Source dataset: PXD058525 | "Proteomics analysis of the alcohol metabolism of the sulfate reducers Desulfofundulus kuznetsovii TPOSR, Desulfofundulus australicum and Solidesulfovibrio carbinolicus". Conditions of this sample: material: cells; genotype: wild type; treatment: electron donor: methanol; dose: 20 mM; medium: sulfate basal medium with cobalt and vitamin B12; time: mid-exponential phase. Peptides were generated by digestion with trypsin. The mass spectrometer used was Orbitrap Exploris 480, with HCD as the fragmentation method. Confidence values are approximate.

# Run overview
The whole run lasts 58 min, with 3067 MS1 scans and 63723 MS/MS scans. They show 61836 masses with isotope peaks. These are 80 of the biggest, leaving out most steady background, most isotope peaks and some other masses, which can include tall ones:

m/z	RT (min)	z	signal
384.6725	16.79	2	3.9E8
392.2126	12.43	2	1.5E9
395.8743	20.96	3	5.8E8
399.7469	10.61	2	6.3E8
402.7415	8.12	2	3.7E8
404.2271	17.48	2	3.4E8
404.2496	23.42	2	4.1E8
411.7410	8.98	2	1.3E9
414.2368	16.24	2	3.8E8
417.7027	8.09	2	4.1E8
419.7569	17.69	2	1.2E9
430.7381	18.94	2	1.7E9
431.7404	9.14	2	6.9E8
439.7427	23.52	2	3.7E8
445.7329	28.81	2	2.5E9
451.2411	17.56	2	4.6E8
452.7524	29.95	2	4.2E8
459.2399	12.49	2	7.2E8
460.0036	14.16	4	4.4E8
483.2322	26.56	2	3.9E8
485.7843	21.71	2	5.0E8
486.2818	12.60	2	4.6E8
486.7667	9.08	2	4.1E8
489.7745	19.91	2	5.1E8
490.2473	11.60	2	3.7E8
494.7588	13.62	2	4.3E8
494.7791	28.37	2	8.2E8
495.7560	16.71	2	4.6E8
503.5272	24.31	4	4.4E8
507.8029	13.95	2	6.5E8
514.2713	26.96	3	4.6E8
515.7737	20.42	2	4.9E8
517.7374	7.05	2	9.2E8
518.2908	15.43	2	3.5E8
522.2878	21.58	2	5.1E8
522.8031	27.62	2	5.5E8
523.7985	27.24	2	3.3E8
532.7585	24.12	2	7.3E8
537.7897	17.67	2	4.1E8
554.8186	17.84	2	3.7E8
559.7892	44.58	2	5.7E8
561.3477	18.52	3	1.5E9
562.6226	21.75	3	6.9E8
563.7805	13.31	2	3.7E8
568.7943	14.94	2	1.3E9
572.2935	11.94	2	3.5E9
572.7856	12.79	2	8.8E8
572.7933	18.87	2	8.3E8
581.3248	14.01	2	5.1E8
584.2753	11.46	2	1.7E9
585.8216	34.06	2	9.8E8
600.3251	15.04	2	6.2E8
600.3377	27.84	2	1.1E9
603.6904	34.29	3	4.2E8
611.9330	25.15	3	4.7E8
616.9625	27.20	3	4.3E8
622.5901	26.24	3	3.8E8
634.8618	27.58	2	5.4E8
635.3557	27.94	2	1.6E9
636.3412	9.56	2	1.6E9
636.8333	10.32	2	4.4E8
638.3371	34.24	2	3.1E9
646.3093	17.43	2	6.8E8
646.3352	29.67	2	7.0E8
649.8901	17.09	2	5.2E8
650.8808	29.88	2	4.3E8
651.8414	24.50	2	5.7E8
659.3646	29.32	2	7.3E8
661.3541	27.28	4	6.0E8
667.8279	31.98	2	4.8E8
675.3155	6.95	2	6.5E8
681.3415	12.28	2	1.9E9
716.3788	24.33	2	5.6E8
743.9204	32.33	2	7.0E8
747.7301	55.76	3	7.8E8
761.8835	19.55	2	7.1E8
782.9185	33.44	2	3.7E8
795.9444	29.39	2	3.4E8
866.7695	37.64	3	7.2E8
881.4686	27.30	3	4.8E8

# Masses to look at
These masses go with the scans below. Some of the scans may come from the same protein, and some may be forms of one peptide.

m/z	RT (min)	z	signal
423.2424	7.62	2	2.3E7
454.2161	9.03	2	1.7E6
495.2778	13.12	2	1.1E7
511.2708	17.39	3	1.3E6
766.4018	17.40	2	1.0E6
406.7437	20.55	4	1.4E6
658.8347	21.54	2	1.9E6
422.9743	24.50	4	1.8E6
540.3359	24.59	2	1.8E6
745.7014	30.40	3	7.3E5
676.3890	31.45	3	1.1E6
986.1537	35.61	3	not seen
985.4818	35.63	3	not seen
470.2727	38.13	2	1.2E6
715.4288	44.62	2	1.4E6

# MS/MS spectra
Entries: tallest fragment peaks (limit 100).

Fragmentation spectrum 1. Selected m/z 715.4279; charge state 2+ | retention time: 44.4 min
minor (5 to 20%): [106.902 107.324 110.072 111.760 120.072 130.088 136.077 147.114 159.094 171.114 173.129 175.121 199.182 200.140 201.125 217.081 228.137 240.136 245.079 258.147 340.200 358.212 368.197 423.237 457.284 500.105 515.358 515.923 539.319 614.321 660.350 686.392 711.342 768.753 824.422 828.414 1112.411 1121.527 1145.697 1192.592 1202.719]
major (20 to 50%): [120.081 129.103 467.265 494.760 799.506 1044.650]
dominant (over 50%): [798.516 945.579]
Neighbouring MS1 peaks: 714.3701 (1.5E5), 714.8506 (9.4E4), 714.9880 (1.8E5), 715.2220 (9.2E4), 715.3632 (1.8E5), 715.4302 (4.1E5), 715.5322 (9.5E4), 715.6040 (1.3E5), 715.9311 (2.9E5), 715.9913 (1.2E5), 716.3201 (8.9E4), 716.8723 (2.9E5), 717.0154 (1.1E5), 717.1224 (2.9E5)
Match: GGIGTVFPSVAALIK
Certainty: 99%
Competing matches: n/a
Source protein: Isoprenoid biosynthesis protein ElbB (C3Y92_10015, A0A4V0YQU7, Solidesulfovibrio carbinolicus)
Peak annotations: immonium F at 120.08 | y1-H2O at 129.10 | y1-NH3 at 130.09 | y1 at 147.11 | internal GI at 171.11 | internal TV-CO at 173.13 | a3 at 200.14 | internal TV at 201.13 | b3 at 228.14 | internal GTV-H2O at 240.14 | internal GTV at 258.15 | b5-H2O at 368.20 | b6-H2O at 467.27 | y5 at 515.36 | internal PSVAAL at 539.32 | y8 at 798.52 | y9 at 945.58 | y10 at 1044.65 | y11 at 1145.70 | y12 at 1202.72

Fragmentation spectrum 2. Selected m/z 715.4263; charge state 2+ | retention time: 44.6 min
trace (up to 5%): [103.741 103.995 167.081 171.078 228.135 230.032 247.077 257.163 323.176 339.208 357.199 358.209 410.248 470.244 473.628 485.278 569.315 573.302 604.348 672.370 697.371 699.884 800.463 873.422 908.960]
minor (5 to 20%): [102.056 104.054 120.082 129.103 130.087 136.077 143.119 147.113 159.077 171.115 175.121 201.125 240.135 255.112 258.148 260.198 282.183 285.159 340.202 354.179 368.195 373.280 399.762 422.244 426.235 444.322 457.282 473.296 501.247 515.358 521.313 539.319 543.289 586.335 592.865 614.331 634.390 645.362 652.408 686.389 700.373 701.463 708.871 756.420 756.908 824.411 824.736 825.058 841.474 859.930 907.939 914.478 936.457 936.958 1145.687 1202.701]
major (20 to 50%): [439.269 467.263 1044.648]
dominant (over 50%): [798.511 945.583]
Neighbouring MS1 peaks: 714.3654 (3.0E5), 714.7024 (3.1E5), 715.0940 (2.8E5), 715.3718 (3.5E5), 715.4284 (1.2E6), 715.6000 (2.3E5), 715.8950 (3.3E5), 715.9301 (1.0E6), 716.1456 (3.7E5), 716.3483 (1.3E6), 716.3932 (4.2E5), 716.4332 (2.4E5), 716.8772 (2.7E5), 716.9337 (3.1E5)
Same precursor as scan 1 and at about the same time. The peaks in common include that scan's b3, y1, y5, y8, y9, y10, y11 and y12.
Match: GGIGTVFPSVAALIK
Certainty: 99%
Competing matches: n/a
Source protein: Isoprenoid biosynthesis protein ElbB (C3Y92_10015, A0A4V0YQU7, Solidesulfovibrio carbinolicus)
Peak annotations: immonium F at 120.08 | y1-H2O at 129.10 | y1-NH3 at 130.09 | internal GI-CO at 143.12 | y1 at 147.11 | internal GT at 159.08 | internal GI at 171.12 | internal TV at 201.13 | b3 at 228.14 | internal GTV-H2O at 240.14 | a4 at 257.16 | internal GTV at 258.15 | y2 at 260.20 | b4 at 285.16 | b5-H2O at 368.20 | y3 at 373.28 | y8^2 at 399.76 | internal PSVAA at 426.24 | y4 at 444.32 | a6 at 457.28 | b6-H2O at 467.26 | y9^2 at 473.30 | b6 at 485.28 | y5 at 515.36 | internal PSVAAL at 539.32 | y12-H2O^2 at 592.87 | b7-H2O at 614.33 | y7 at 701.46 | y8 at 798.51 | y9 at 945.58 | y10 at 1044.65 | y11 at 1145.69 | y12 at 1202.70

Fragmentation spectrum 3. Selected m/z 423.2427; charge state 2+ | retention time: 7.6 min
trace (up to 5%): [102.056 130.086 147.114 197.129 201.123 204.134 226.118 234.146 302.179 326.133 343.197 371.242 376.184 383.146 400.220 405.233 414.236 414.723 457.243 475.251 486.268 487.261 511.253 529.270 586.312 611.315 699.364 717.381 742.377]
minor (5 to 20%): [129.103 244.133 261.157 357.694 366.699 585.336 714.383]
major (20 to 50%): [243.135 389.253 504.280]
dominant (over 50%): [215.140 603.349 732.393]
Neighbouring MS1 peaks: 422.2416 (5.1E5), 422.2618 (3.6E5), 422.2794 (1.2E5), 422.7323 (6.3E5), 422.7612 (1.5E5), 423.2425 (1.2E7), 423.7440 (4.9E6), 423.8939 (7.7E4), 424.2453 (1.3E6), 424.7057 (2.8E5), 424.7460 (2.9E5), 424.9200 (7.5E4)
Match: LEVDKGGK
Certainty: 99%
Competing matches: n/a
Source protein: Uncharacterized protein (C3Y92_12015, A0A4P6HL55, Solidesulfovibrio carbinolicus)
Peak annotations: immonium E at 102.06 | y1-H2O at 129.10 | y1-NH3 at 130.09 | y1 at 147.11 | y2 at 204.13 | a2 at 215.14 | b2 at 243.14 | y3-NH3 at 244.13 | y3 at 261.16 | y6^2 at 302.18 | internal VDK at 343.20 | y7-H2O^2 at 357.69 | y7^2 at 366.70 | y4-H2O at 371.24 | y4 at 389.25 | internal VDKG at 400.22 | prec-H2O^2 at 414.24 | y5-H2O at 486.27 | y5 at 504.28 | y6 at 603.35 | b7 at 699.36 | y7-H2O at 714.38 | y7 at 732.39

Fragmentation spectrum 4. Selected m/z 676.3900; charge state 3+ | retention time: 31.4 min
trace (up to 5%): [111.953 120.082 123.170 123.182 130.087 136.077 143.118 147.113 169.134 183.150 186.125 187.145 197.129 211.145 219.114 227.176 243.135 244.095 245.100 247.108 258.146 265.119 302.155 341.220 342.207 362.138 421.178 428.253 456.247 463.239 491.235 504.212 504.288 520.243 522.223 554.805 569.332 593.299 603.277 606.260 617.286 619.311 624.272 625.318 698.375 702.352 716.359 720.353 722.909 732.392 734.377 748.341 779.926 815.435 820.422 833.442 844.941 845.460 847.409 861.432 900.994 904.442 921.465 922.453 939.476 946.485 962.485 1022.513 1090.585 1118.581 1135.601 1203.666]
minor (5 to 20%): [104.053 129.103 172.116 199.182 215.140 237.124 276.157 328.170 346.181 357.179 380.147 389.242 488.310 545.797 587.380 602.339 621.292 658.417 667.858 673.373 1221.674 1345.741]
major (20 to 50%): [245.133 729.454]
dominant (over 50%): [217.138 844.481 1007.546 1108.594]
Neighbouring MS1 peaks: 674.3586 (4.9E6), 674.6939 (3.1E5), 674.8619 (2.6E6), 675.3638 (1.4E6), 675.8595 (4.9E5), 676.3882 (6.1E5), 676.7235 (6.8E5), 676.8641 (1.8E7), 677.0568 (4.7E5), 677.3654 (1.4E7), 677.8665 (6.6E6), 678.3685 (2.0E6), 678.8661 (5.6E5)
Match: IILENVPILTTGTERETK
Certainty: 90%
Competing matches: n/a
Source protein: Flp pilus assembly protein CpaB (cpaB, A0A4P6HNB0, Solidesulfovibrio carbinolicus)
Peak annotations: y1-H2O at 129.10 | y1-NH3 at 130.09 | y1 at 147.11 | a2 at 199.18 | b2 at 227.18 | y4-H2O^2 at 258.15 | y12^2 at 673.37 | y13^2 at 722.91 | y14^2 at 779.93 | y7 at 820.42 | y16^2 at 900.99 | y8-NH3 at 904.44 | y8 at 921.47 | y9 at 1022.51 | y10-NH3 at 1118.58 | y10 at 1135.60 | y12 at 1345.74
Likely co-fragmented peptide: MLTYDAAVVLEK, charge 2, m/z 676.86; its peaks: b2 at 245.13 | y2 at 276.16 | b3 at 346.18 | y3 at 389.24 | y4 at 488.31 | y5 at 587.38 | b5 at 624.27 | y6 at 658.42 | y7 at 729.45 | y8 at 844.48 | y9 at 1007.55 | y10 at 1108.59 | y11 at 1221.67

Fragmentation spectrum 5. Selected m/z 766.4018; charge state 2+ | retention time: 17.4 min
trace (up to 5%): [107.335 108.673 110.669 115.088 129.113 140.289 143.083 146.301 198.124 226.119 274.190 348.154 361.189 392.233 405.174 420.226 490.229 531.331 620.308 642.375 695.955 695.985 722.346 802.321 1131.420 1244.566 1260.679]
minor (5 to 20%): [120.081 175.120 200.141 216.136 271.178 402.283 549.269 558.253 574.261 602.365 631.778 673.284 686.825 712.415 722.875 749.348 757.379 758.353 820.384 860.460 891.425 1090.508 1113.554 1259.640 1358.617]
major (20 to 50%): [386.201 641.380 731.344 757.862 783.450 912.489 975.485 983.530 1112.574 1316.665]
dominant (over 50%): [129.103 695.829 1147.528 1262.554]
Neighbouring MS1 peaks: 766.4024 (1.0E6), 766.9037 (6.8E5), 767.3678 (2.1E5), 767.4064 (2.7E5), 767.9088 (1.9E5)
Match: SKGFEAEAAPQGALR
Certainty: 99%
Competing matches: n/a
Source protein: Flp pilus assembly protein CpaB (cpaB, A0A4P6HNB0, Solidesulfovibrio carbinolicus)
Peak annotations: immonium F at 120.08 | immonium R at 129.11 | y1 at 175.12 | b2-H2O at 198.12 | b2 at 216.14 | y2-NH3 at 271.18 | y8^2 at 392.23 | b4 at 420.23 | b5 at 549.27 | b6 at 620.31 | y6 at 641.38 | y7 at 712.42 | y14^2 at 722.88 | b7-H2O at 731.34 | b7 at 749.35 | y8 at 783.45 | b8 at 820.38 | b9 at 891.43 | y9 at 912.49 | y10 at 983.53 | y11 at 1112.57 | y12 at 1259.64 | y13 at 1316.67

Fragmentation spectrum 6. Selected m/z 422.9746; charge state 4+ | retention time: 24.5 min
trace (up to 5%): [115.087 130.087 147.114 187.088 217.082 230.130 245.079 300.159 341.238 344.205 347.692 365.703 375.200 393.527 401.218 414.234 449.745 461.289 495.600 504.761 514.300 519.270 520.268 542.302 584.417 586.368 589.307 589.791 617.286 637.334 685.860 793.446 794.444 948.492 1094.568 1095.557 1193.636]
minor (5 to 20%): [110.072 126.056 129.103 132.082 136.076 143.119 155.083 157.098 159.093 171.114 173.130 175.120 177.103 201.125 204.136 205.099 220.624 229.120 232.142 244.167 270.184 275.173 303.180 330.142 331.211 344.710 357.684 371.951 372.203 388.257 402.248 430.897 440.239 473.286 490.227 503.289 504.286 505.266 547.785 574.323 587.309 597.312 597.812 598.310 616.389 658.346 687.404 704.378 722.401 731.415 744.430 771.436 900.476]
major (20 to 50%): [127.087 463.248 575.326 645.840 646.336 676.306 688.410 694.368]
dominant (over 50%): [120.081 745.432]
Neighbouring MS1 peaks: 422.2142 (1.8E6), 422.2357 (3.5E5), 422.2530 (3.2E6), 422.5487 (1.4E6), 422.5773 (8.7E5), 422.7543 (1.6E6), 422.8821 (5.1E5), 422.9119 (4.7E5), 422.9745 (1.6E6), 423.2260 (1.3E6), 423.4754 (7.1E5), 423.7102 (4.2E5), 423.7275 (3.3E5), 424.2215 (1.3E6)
Match: FGPPPVGHELAFHAGR
Certainty: 99%
Competing matches: n/a
Source protein: Uncharacterized protein (C3Y92_18300, A0A4V0YRA1, Solidesulfovibrio carbinolicus)
Peak annotations: immonium H at 110.07 | immonium F at 120.08 | y1 at 175.12 | a2 at 177.10 | b2-H2O at 187.09 | b2 at 205.10 | y4^2 at 220.62 | y2 at 232.14 | y3 at 303.18 | y13^4 at 347.69 | y14^4 at 371.95 | y14^4 13C at 372.20 | y12^3 at 430.90 | y4 at 440.24 | y13^3 at 463.25 | y14^3 at 495.60 | y9^2 at 519.27 | y10^2 at 547.79 | y5 at 587.31 | y11^2 at 597.31 | y11^2 13C at 597.81 | y11^2 13C2 at 598.31 | y12-NH3^2 at 637.33 | y12^2 at 645.84 | y12^2 13C at 646.34 | y6 at 658.35 | y13-NH3^2 at 685.86 | y13^2 at 694.37 | y7 at 771.44 | y8 at 900.48 | y10 at 1094.57 | y11 at 1193.64
Likely co-fragmented peptide: VGLADLAGK, charge 2, m/z 422.25; its peaks: y1 at 147.11 | b2 at 157.10 | y2 at 204.14 | b3 at 270.18 | y3 at 275.17 | y4 at 388.26 | y5 at 503.29 | y6 at 574.32 | y7 at 687.40 | y8 at 744.43

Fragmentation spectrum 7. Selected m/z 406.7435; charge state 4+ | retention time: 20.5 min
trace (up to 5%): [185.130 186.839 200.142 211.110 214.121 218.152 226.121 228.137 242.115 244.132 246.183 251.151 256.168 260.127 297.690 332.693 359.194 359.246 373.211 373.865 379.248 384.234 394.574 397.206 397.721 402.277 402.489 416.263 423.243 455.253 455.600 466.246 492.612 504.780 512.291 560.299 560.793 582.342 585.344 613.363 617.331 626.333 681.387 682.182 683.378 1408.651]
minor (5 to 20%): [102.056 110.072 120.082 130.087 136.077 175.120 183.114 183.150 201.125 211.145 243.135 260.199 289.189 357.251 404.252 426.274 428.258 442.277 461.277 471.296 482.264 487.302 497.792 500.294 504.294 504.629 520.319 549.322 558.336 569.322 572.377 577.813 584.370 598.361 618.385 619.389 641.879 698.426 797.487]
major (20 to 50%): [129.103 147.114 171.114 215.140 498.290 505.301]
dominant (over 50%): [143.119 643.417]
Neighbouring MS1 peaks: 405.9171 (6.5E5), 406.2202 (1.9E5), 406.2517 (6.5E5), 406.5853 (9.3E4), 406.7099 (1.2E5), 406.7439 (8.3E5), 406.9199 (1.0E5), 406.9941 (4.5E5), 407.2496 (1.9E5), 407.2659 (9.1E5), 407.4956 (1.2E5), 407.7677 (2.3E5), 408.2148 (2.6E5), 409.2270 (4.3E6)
Match: LEVDKGGKVNINPLK
Certainty: 99%
Competing matches: n/a
Source protein: Uncharacterized protein (C3Y92_12015, A0A4P6HL55, Solidesulfovibrio carbinolicus)
Peak annotations: immonium E at 102.06 | y1-H2O at 129.10 | y1-NH3 at 130.09 | y1 at 147.11 | a2 at 215.14 | b2 at 243.14 | y2 at 260.20 | y3 at 357.25 | prec-NH3^4 at 402.49 | b12^3 at 423.24 | y12^3 at 428.26 | b9-NH3^2 at 455.25 | b13^3 at 455.60 | y13^3 at 461.28 | y4 at 471.30 | y14^3 at 504.29 | y14^3 13C at 504.63 | y10^2 at 520.32 | y5 at 584.37 | y12^2 at 641.88 | y6-NH3 at 681.39 | y6 at 698.43 | y7 at 797.49
Likely co-fragmented peptide: KLEQVLTSAVK, charge 3, m/z 405.92; its peaks: y2 at 246.18 | y4 at 404.25 | y5 at 505.30 | b5 at 598.36 | y6 at 618.39

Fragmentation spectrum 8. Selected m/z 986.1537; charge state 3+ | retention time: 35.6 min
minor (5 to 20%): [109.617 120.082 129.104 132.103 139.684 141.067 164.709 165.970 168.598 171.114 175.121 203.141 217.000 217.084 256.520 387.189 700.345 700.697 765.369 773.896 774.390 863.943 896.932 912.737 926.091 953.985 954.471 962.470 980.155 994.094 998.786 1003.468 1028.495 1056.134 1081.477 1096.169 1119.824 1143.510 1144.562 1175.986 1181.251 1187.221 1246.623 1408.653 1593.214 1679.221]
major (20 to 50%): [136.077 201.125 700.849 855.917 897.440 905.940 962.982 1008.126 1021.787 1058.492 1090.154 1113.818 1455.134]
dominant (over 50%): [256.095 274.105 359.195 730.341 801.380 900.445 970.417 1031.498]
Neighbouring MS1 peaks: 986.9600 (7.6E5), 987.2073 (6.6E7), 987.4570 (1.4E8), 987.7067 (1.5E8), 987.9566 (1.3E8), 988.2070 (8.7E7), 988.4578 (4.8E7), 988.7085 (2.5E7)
Match: IGKDGREELANTDFYTLMVAPEEAER selected as M+2
Certainty: 90%
Competing matches: n/a
Source protein: Flp pilus assembly protein CpaB (cpaB, A0A4P6HNB0, Solidesulfovibrio carbinolicus)
Peak annotations: immonium F at 120.08 | immonium Y at 136.08 | b2 at 171.11 | y1 at 175.12 | b13^2 at 700.35 | b13^2 13C at 700.85 | y6 at 730.34 | b14-NH3^2 at 765.37 | b14^2 at 773.90 | y7 at 801.38 | b16-H2O^2 at 896.93 | b16-NH3^2 at 897.44 | y8 at 900.45 | b16^2 at 905.94 | b17-NH3^2 at 953.99 | b17^2 at 962.47 | y9 at 1031.50 | y10 at 1144.56 | y12 at 1408.65

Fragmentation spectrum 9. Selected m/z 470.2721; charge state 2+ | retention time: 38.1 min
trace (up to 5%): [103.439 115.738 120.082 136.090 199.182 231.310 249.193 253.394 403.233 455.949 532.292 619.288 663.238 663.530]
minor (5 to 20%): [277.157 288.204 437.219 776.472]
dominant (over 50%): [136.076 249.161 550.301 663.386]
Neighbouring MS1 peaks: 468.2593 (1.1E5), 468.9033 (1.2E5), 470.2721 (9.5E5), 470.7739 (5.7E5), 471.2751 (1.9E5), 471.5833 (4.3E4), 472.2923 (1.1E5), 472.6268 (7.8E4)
Match: YLLFDRI
Certainty: 99%
Competing matches: n/a
Source protein: Uncharacterized protein (C3Y92_18300, A0A4V0YRA1, Solidesulfovibrio carbinolicus)
Peak annotations: immonium F at 120.08 | immonium Y at 136.08 | a2 at 249.16 | b2 at 277.16 | y2 at 288.20 | y3 at 403.23 | y4-H2O at 532.29 | y4 at 550.30 | y5 at 663.39 | y6 at 776.47

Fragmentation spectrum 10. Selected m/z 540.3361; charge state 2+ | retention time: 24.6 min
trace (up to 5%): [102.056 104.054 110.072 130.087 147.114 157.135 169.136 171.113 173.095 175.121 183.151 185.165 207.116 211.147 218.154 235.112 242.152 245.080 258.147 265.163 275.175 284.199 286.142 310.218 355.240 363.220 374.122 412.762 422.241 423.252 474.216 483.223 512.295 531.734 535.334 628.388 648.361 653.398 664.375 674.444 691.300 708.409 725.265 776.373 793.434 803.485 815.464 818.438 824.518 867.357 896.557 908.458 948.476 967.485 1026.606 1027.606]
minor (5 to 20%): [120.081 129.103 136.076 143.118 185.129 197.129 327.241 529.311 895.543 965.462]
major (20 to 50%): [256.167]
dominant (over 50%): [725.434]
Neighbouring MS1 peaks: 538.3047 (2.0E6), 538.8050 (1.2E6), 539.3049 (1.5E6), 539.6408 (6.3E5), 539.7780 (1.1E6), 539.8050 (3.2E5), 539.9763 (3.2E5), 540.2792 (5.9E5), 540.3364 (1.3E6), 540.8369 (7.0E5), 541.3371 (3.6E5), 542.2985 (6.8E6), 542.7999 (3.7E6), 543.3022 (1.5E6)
Match: LAAVPVPISGR
Certainty: 99%
Competing matches: n/a
Source protein: Uncharacterized protein (C3Y92_18300, A0A4V0YRA1, Solidesulfovibrio carbinolicus)
Peak annotations: a2 at 157.14 | internal VP-CO at 169.14 | y1 at 175.12 | internal PI-CO at 183.15 | b2 at 185.13 | internal VP at 197.13 | internal PI at 211.15 | internal AAV at 242.15 | b3 at 256.17 | internal ISG at 258.15 | y5^2 at 265.16 | a4 at 327.24 | b4 at 355.24 | y7^2 at 363.22 | y8^2 at 412.76 | y5-NH3 at 512.30 | y5 at 529.31 | y6 at 628.39 | y7-NH3 at 708.41 | y7 at 725.43 | y8 at 824.52 | y9 at 895.54
Likely co-fragmented peptide: IGDEELFQK, charge 2, m/z 539.78; its peaks: y1 at 147.11 | b2 at 171.11 | y2 at 275.18 | b3 at 286.14 | y3 at 422.24 | y5 at 664.38 | y8 at 965.46

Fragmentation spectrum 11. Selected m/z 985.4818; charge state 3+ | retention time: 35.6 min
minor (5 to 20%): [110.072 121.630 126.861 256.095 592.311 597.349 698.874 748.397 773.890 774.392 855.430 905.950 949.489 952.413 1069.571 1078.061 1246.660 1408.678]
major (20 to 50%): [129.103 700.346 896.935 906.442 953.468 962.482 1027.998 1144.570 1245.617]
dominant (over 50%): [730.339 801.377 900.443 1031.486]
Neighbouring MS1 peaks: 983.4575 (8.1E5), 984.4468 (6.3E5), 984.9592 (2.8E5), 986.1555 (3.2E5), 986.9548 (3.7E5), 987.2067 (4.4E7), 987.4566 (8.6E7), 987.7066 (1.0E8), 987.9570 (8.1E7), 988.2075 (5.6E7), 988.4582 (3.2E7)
Match: IGKDGREELANTDFYTLMVAPEEAER
Certainty: 90%
Competing matches: n/a
Source protein: Flp pilus assembly protein CpaB (cpaB, A0A4P6HNB0, Solidesulfovibrio carbinolicus)
Peak annotations: b11^2 at 592.31 | b13^2 at 700.35 | y6 at 730.34 | b14^2 at 773.89 | b14^2 13C at 774.39 | y7 at 801.38 | b16-H2O^2 at 896.94 | y8 at 900.44 | b17-H2O^2 at 953.47 | b17^2 at 962.48 | b18^2 at 1028.00 | y9 at 1031.49 | b10 at 1069.57 | y10 at 1144.57 | y11 at 1245.62 | y12 at 1408.68

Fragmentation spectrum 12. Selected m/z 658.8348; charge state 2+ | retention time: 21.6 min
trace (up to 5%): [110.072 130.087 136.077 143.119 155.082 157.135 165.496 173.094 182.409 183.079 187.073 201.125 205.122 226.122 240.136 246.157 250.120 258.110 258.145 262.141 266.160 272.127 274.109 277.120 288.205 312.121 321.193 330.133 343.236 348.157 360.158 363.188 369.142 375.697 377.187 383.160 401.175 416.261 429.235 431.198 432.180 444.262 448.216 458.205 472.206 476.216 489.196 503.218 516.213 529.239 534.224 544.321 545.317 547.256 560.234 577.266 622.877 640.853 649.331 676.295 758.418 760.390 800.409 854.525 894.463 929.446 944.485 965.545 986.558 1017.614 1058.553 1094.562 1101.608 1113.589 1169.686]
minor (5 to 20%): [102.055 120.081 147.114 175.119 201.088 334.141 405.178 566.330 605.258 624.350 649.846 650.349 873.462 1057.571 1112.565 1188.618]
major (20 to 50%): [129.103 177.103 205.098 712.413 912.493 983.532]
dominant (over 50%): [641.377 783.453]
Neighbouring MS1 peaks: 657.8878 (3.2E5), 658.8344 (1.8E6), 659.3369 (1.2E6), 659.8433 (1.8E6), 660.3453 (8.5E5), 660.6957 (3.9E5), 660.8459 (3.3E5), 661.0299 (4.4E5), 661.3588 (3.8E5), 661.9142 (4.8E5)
Against scan 5, this peptide measures about 215.13 Da lighter. Shared peaks include scan 5's y1, y6, y7, y8, y9, y10 and y11. Shifted by that mass: scan 5's b4 to 205.10 (b2 here), b5 to 334.14 (b3 here), b6 to 405.18 (b4 here), b7 to 534.22 (b5 here), b8 to 605.26 (b6 here).
Match: GFEAEAAPQGALR
Certainty: 99%
Competing matches: n/a
Source protein: Flp pilus assembly protein CpaB (cpaB, A0A4P6HNB0, Solidesulfovibrio carbinolicus)
Peak annotations: immonium E at 102.06 | immonium F at 120.08 | internal EA-CO at 173.09 | y1 at 175.12 | a2 at 177.10 | internal EA-H2O at 183.08 | internal EA at 201.09 | b2 at 205.10 | internal PQ at 226.12 | internal AAP at 240.14 | internal AEA at 272.13 | internal FE at 277.12 | y2 at 288.21 | internal EAE-H2O at 312.12 | y6^2 at 321.19 | internal EAE at 330.13 | b3 at 334.14 | internal FEA at 348.16 | b4 at 405.18 | y4 at 416.26 | b5-H2O at 516.21 | b5 at 534.22 | y5 at 544.32 | a6 at 577.27 | b6 at 605.26 | y6-NH3 at 624.35 | y6 at 641.38 | b7 at 676.30 | y7 at 712.41 | y8 at 783.45 | y9 at 912.49 | y10 at 983.53 | y11-H2O at 1094.56 | y11 at 1112.57

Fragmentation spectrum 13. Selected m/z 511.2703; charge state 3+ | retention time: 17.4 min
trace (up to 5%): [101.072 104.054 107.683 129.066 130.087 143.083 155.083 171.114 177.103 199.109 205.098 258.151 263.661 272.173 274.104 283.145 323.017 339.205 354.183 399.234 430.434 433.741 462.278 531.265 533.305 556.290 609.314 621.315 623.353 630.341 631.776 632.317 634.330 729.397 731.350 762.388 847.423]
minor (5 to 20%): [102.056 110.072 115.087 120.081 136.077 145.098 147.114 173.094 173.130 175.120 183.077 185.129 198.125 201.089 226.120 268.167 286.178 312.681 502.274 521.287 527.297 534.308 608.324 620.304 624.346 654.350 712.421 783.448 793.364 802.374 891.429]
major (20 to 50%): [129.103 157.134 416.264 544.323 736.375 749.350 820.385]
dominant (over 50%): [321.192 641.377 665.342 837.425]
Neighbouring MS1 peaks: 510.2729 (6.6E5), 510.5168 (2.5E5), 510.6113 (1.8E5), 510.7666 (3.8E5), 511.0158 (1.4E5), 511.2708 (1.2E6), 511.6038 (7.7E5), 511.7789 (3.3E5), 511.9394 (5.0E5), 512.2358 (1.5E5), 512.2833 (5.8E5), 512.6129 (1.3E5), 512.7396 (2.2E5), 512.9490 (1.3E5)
The same neutral mass as scan 5, at another charge and at about the same time. The peaks in common include that scan's b6, b7, b8, b9, y1, y6 and y8.
Match: SKGFEAEAAPQGALR
Certainty: 98%
Competing matches: n/a
Source protein: Flp pilus assembly protein CpaB (cpaB, A0A4P6HNB0, Solidesulfovibrio carbinolicus)
Peak annotations: immonium Q at 101.07 | immonium E at 102.06 | internal AA-CO at 115.09 | immonium F at 120.08 | internal GA at 129.07 | internal AA at 143.08 | internal AL-CO at 157.13 | internal EA-CO at 173.09 | y1 at 175.12 | internal GF-CO at 177.10 | internal EA-H2O at 183.08 | internal AL at 185.13 | b2-H2O at 198.13 | b2-NH3 at 199.11 | internal EA at 201.09 | internal GF at 205.10 | internal PQ at 226.12 | y6-NH3^2 at 312.68 | y6^2 at 321.19 | y4-NH3 at 399.23 | y4 at 416.26 | y5-NH3 at 527.30 | y5 at 544.32 | b6 at 620.30 | y12-H2O^2 at 621.32 | y6-NH3 at 624.35 | y6 at 641.38 | b7 at 749.35 | y8 at 783.45 | b8-H2O at 802.37 | b8 at 820.39 | b9 at 891.43

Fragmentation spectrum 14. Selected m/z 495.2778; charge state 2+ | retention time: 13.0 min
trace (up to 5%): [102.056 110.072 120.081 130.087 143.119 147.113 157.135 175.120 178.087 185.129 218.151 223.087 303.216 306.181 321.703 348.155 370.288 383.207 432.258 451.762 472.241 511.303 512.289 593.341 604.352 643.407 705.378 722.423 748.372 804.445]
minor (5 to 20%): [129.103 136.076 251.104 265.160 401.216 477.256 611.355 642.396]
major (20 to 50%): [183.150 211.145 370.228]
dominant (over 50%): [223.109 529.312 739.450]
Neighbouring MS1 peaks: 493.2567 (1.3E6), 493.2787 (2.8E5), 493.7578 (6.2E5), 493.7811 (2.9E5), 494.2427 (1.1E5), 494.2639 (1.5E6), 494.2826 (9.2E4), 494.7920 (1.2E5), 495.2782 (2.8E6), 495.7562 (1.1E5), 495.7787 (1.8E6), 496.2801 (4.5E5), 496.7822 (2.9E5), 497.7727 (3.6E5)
Match: SYPLPERK
Certainty: 99%
Competing matches: n/a
Source protein: Uncharacterized protein (C3Y92_12015, A0A4P6HL55, Solidesulfovibrio carbinolicus)
Peak annotations: immonium E at 102.06 | y1-H2O at 129.10 | y1-NH3 at 130.09 | immonium Y at 136.08 | y1 at 147.11 | internal PL-CO at 183.15 | internal PL at 211.15 | a2 at 223.11 | b2 at 251.10 | y4^2 at 265.16 | y2 at 303.22 | y5^2 at 321.70 | b3 at 348.16 | y6^2 at 370.23 | internal PER at 383.21 | y3 at 432.26 | y7^2 at 451.76 | y4-H2O at 511.30 | y4-NH3 at 512.29 | y4 at 529.31 | internal PLPER at 593.34 | y5 at 642.40 | y6-NH3 at 722.42 | y6 at 739.45

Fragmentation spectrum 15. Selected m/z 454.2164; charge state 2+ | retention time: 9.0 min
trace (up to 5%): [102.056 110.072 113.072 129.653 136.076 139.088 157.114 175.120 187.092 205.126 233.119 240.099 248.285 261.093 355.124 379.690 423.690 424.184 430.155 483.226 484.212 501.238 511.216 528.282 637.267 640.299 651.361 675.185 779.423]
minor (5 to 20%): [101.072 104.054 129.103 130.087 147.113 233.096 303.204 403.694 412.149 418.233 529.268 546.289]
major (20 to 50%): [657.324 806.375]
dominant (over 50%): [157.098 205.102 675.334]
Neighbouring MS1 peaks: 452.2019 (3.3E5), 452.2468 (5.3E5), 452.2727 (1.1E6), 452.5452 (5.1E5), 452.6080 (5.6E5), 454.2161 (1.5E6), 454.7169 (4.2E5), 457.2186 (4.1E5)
Match: TMEQDGVK
Certainty: 99%
Competing matches: n/a
Source protein: Uncharacterized protein (C3Y92_12015, A0A4P6HL55, Solidesulfovibrio carbinolicus)
Peak annotations: immonium Q at 101.07 | immonium E at 102.06 | immonium M at 104.05 | y1-H2O at 129.10 | y1-NH3 at 130.09 | y1 at 147.11 | internal GV at 157.10 | a2 at 205.10 | b2 at 233.10 | internal ME at 261.09 | y3 at 303.20 | y7^2 at 403.69 | y4 at 418.23 | y5-H2O at 528.28 | y5-NH3 at 529.27 | y5 at 546.29 | y6-H2O at 657.32 | y6 at 675.33 | y7 at 806.38

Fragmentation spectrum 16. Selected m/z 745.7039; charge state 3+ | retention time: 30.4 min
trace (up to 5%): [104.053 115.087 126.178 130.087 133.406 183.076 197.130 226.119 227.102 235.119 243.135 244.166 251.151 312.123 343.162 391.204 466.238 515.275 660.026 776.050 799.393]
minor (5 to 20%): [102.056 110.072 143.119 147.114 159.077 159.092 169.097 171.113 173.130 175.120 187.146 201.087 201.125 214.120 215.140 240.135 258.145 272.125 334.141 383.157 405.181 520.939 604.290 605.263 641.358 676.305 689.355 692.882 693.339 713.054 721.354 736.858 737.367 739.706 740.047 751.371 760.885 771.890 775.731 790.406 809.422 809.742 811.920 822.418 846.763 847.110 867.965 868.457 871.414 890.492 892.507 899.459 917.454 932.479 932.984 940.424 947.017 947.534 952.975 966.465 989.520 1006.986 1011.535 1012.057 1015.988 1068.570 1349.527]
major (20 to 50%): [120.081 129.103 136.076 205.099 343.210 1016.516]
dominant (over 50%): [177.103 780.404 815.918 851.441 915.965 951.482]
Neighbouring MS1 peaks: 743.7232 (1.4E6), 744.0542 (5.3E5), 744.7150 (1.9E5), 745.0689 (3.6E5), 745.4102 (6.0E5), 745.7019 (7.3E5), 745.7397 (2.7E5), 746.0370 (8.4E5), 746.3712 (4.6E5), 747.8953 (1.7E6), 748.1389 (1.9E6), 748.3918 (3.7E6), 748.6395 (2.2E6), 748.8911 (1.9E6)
Against scan 12, the neutral mass is about 918.43 Da heavier. Shared peaks include that scan's b2, b3, b4, b6, b7 and y1. Moved by the same mass, divided by the ion's charge: scan 12's y6^2 to 780.40 (y14^2 here).
Match: GFEAEAAPQGALRDVQEAYGR
Certainty: 90%
Competing matches: n/a
Source protein: Flp pilus assembly protein CpaB (cpaB, A0A4P6HNB0, Solidesulfovibrio carbinolicus)
Peak annotations: immonium E at 102.06 | immonium F at 120.08 | immonium Y at 136.08 | internal AP at 169.10 | y1 at 175.12 | a2 at 177.10 | internal EA-H2O at 183.08 | internal EA at 201.09 | b2 at 205.10 | internal PQ at 226.12 | internal AAP at 240.14 | internal AEA at 272.13 | b3 at 334.14 | internal DVQ at 343.16 | b4 at 405.18 | y4 at 466.24 | b6 at 605.26 | b7 at 676.31 | prec-H2O^3 at 739.71 | prec-H2O^3 13C at 740.05 | y14-NH3^2 at 771.89 | y14^2 at 780.40 | y15^2 at 815.92 | y7 at 822.42 | y16^2 at 851.44 | y17^2 at 915.97 | b10-H2O at 940.42 | y18^2 at 951.48 | y19-H2O^2 at 1006.99

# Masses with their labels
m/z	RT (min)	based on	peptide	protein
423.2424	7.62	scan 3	LEVDKGGK	Uncharacterized protein (A0A4P6HL55)
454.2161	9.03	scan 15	TMEQDGVK	Uncharacterized protein (A0A4P6HL55)
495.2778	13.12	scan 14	SYPLPERK	Uncharacterized protein (A0A4P6HL55)
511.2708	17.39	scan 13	SKGFEAEAAPQGALR	cpaB
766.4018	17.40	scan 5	SKGFEAEAAPQGALR	cpaB
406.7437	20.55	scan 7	LEVDKGGKVNINPLK	Uncharacterized protein (A0A4P6HL55)
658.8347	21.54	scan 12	GFEAEAAPQGALR	cpaB
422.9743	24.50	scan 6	FGPPPVGHELAFHAGR	Uncharacterized protein (A0A4V0YRA1)
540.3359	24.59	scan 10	LAAVPVPISGR	Uncharacterized protein (A0A4V0YRA1)
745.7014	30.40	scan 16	GFEAEAAPQGALRDVQEAYGR	cpaB
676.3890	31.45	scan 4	IILENVPILTTGTERETK	cpaB
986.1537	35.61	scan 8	IGKDGREELANTDFYTLMVAPEEAER selected as M+2	cpaB
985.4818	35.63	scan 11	IGKDGREELANTDFYTLMVAPEEAER	cpaB
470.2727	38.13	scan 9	YLLFDRI	Uncharacterized protein (A0A4V0YRA1)
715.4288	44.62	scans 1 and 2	GGIGTVFPSVAALIK	Isoprenoid biosynthesis protein ElbB (A0A4V0YQU7)

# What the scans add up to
- Scans 3, 7, 14 and 15: 4 peptides of Uncharacterized protein (C3Y92_12015, A0A4P6HL55, Solidesulfovibrio carbinolicus). These scans cover residues 25-32, 36-43 and 57-71 of its 80 residues.
- Scans 4, 5, 8, 11, 12, 13 and 16: 5 peptides of Flp pilus assembly protein CpaB (cpaB, A0A4P6HNB0, Solidesulfovibrio carbinolicus). These scans cover residues 67-89 and 167-210 of its 300 residues.
- Scans 6, 9 and 10: 3 peptides of Uncharacterized protein (C3Y92_18300, A0A4V0YRA1, Solidesulfovibrio carbinolicus). These scans cover residues 142-157, 277-287 and 297-303 of its 303 residues.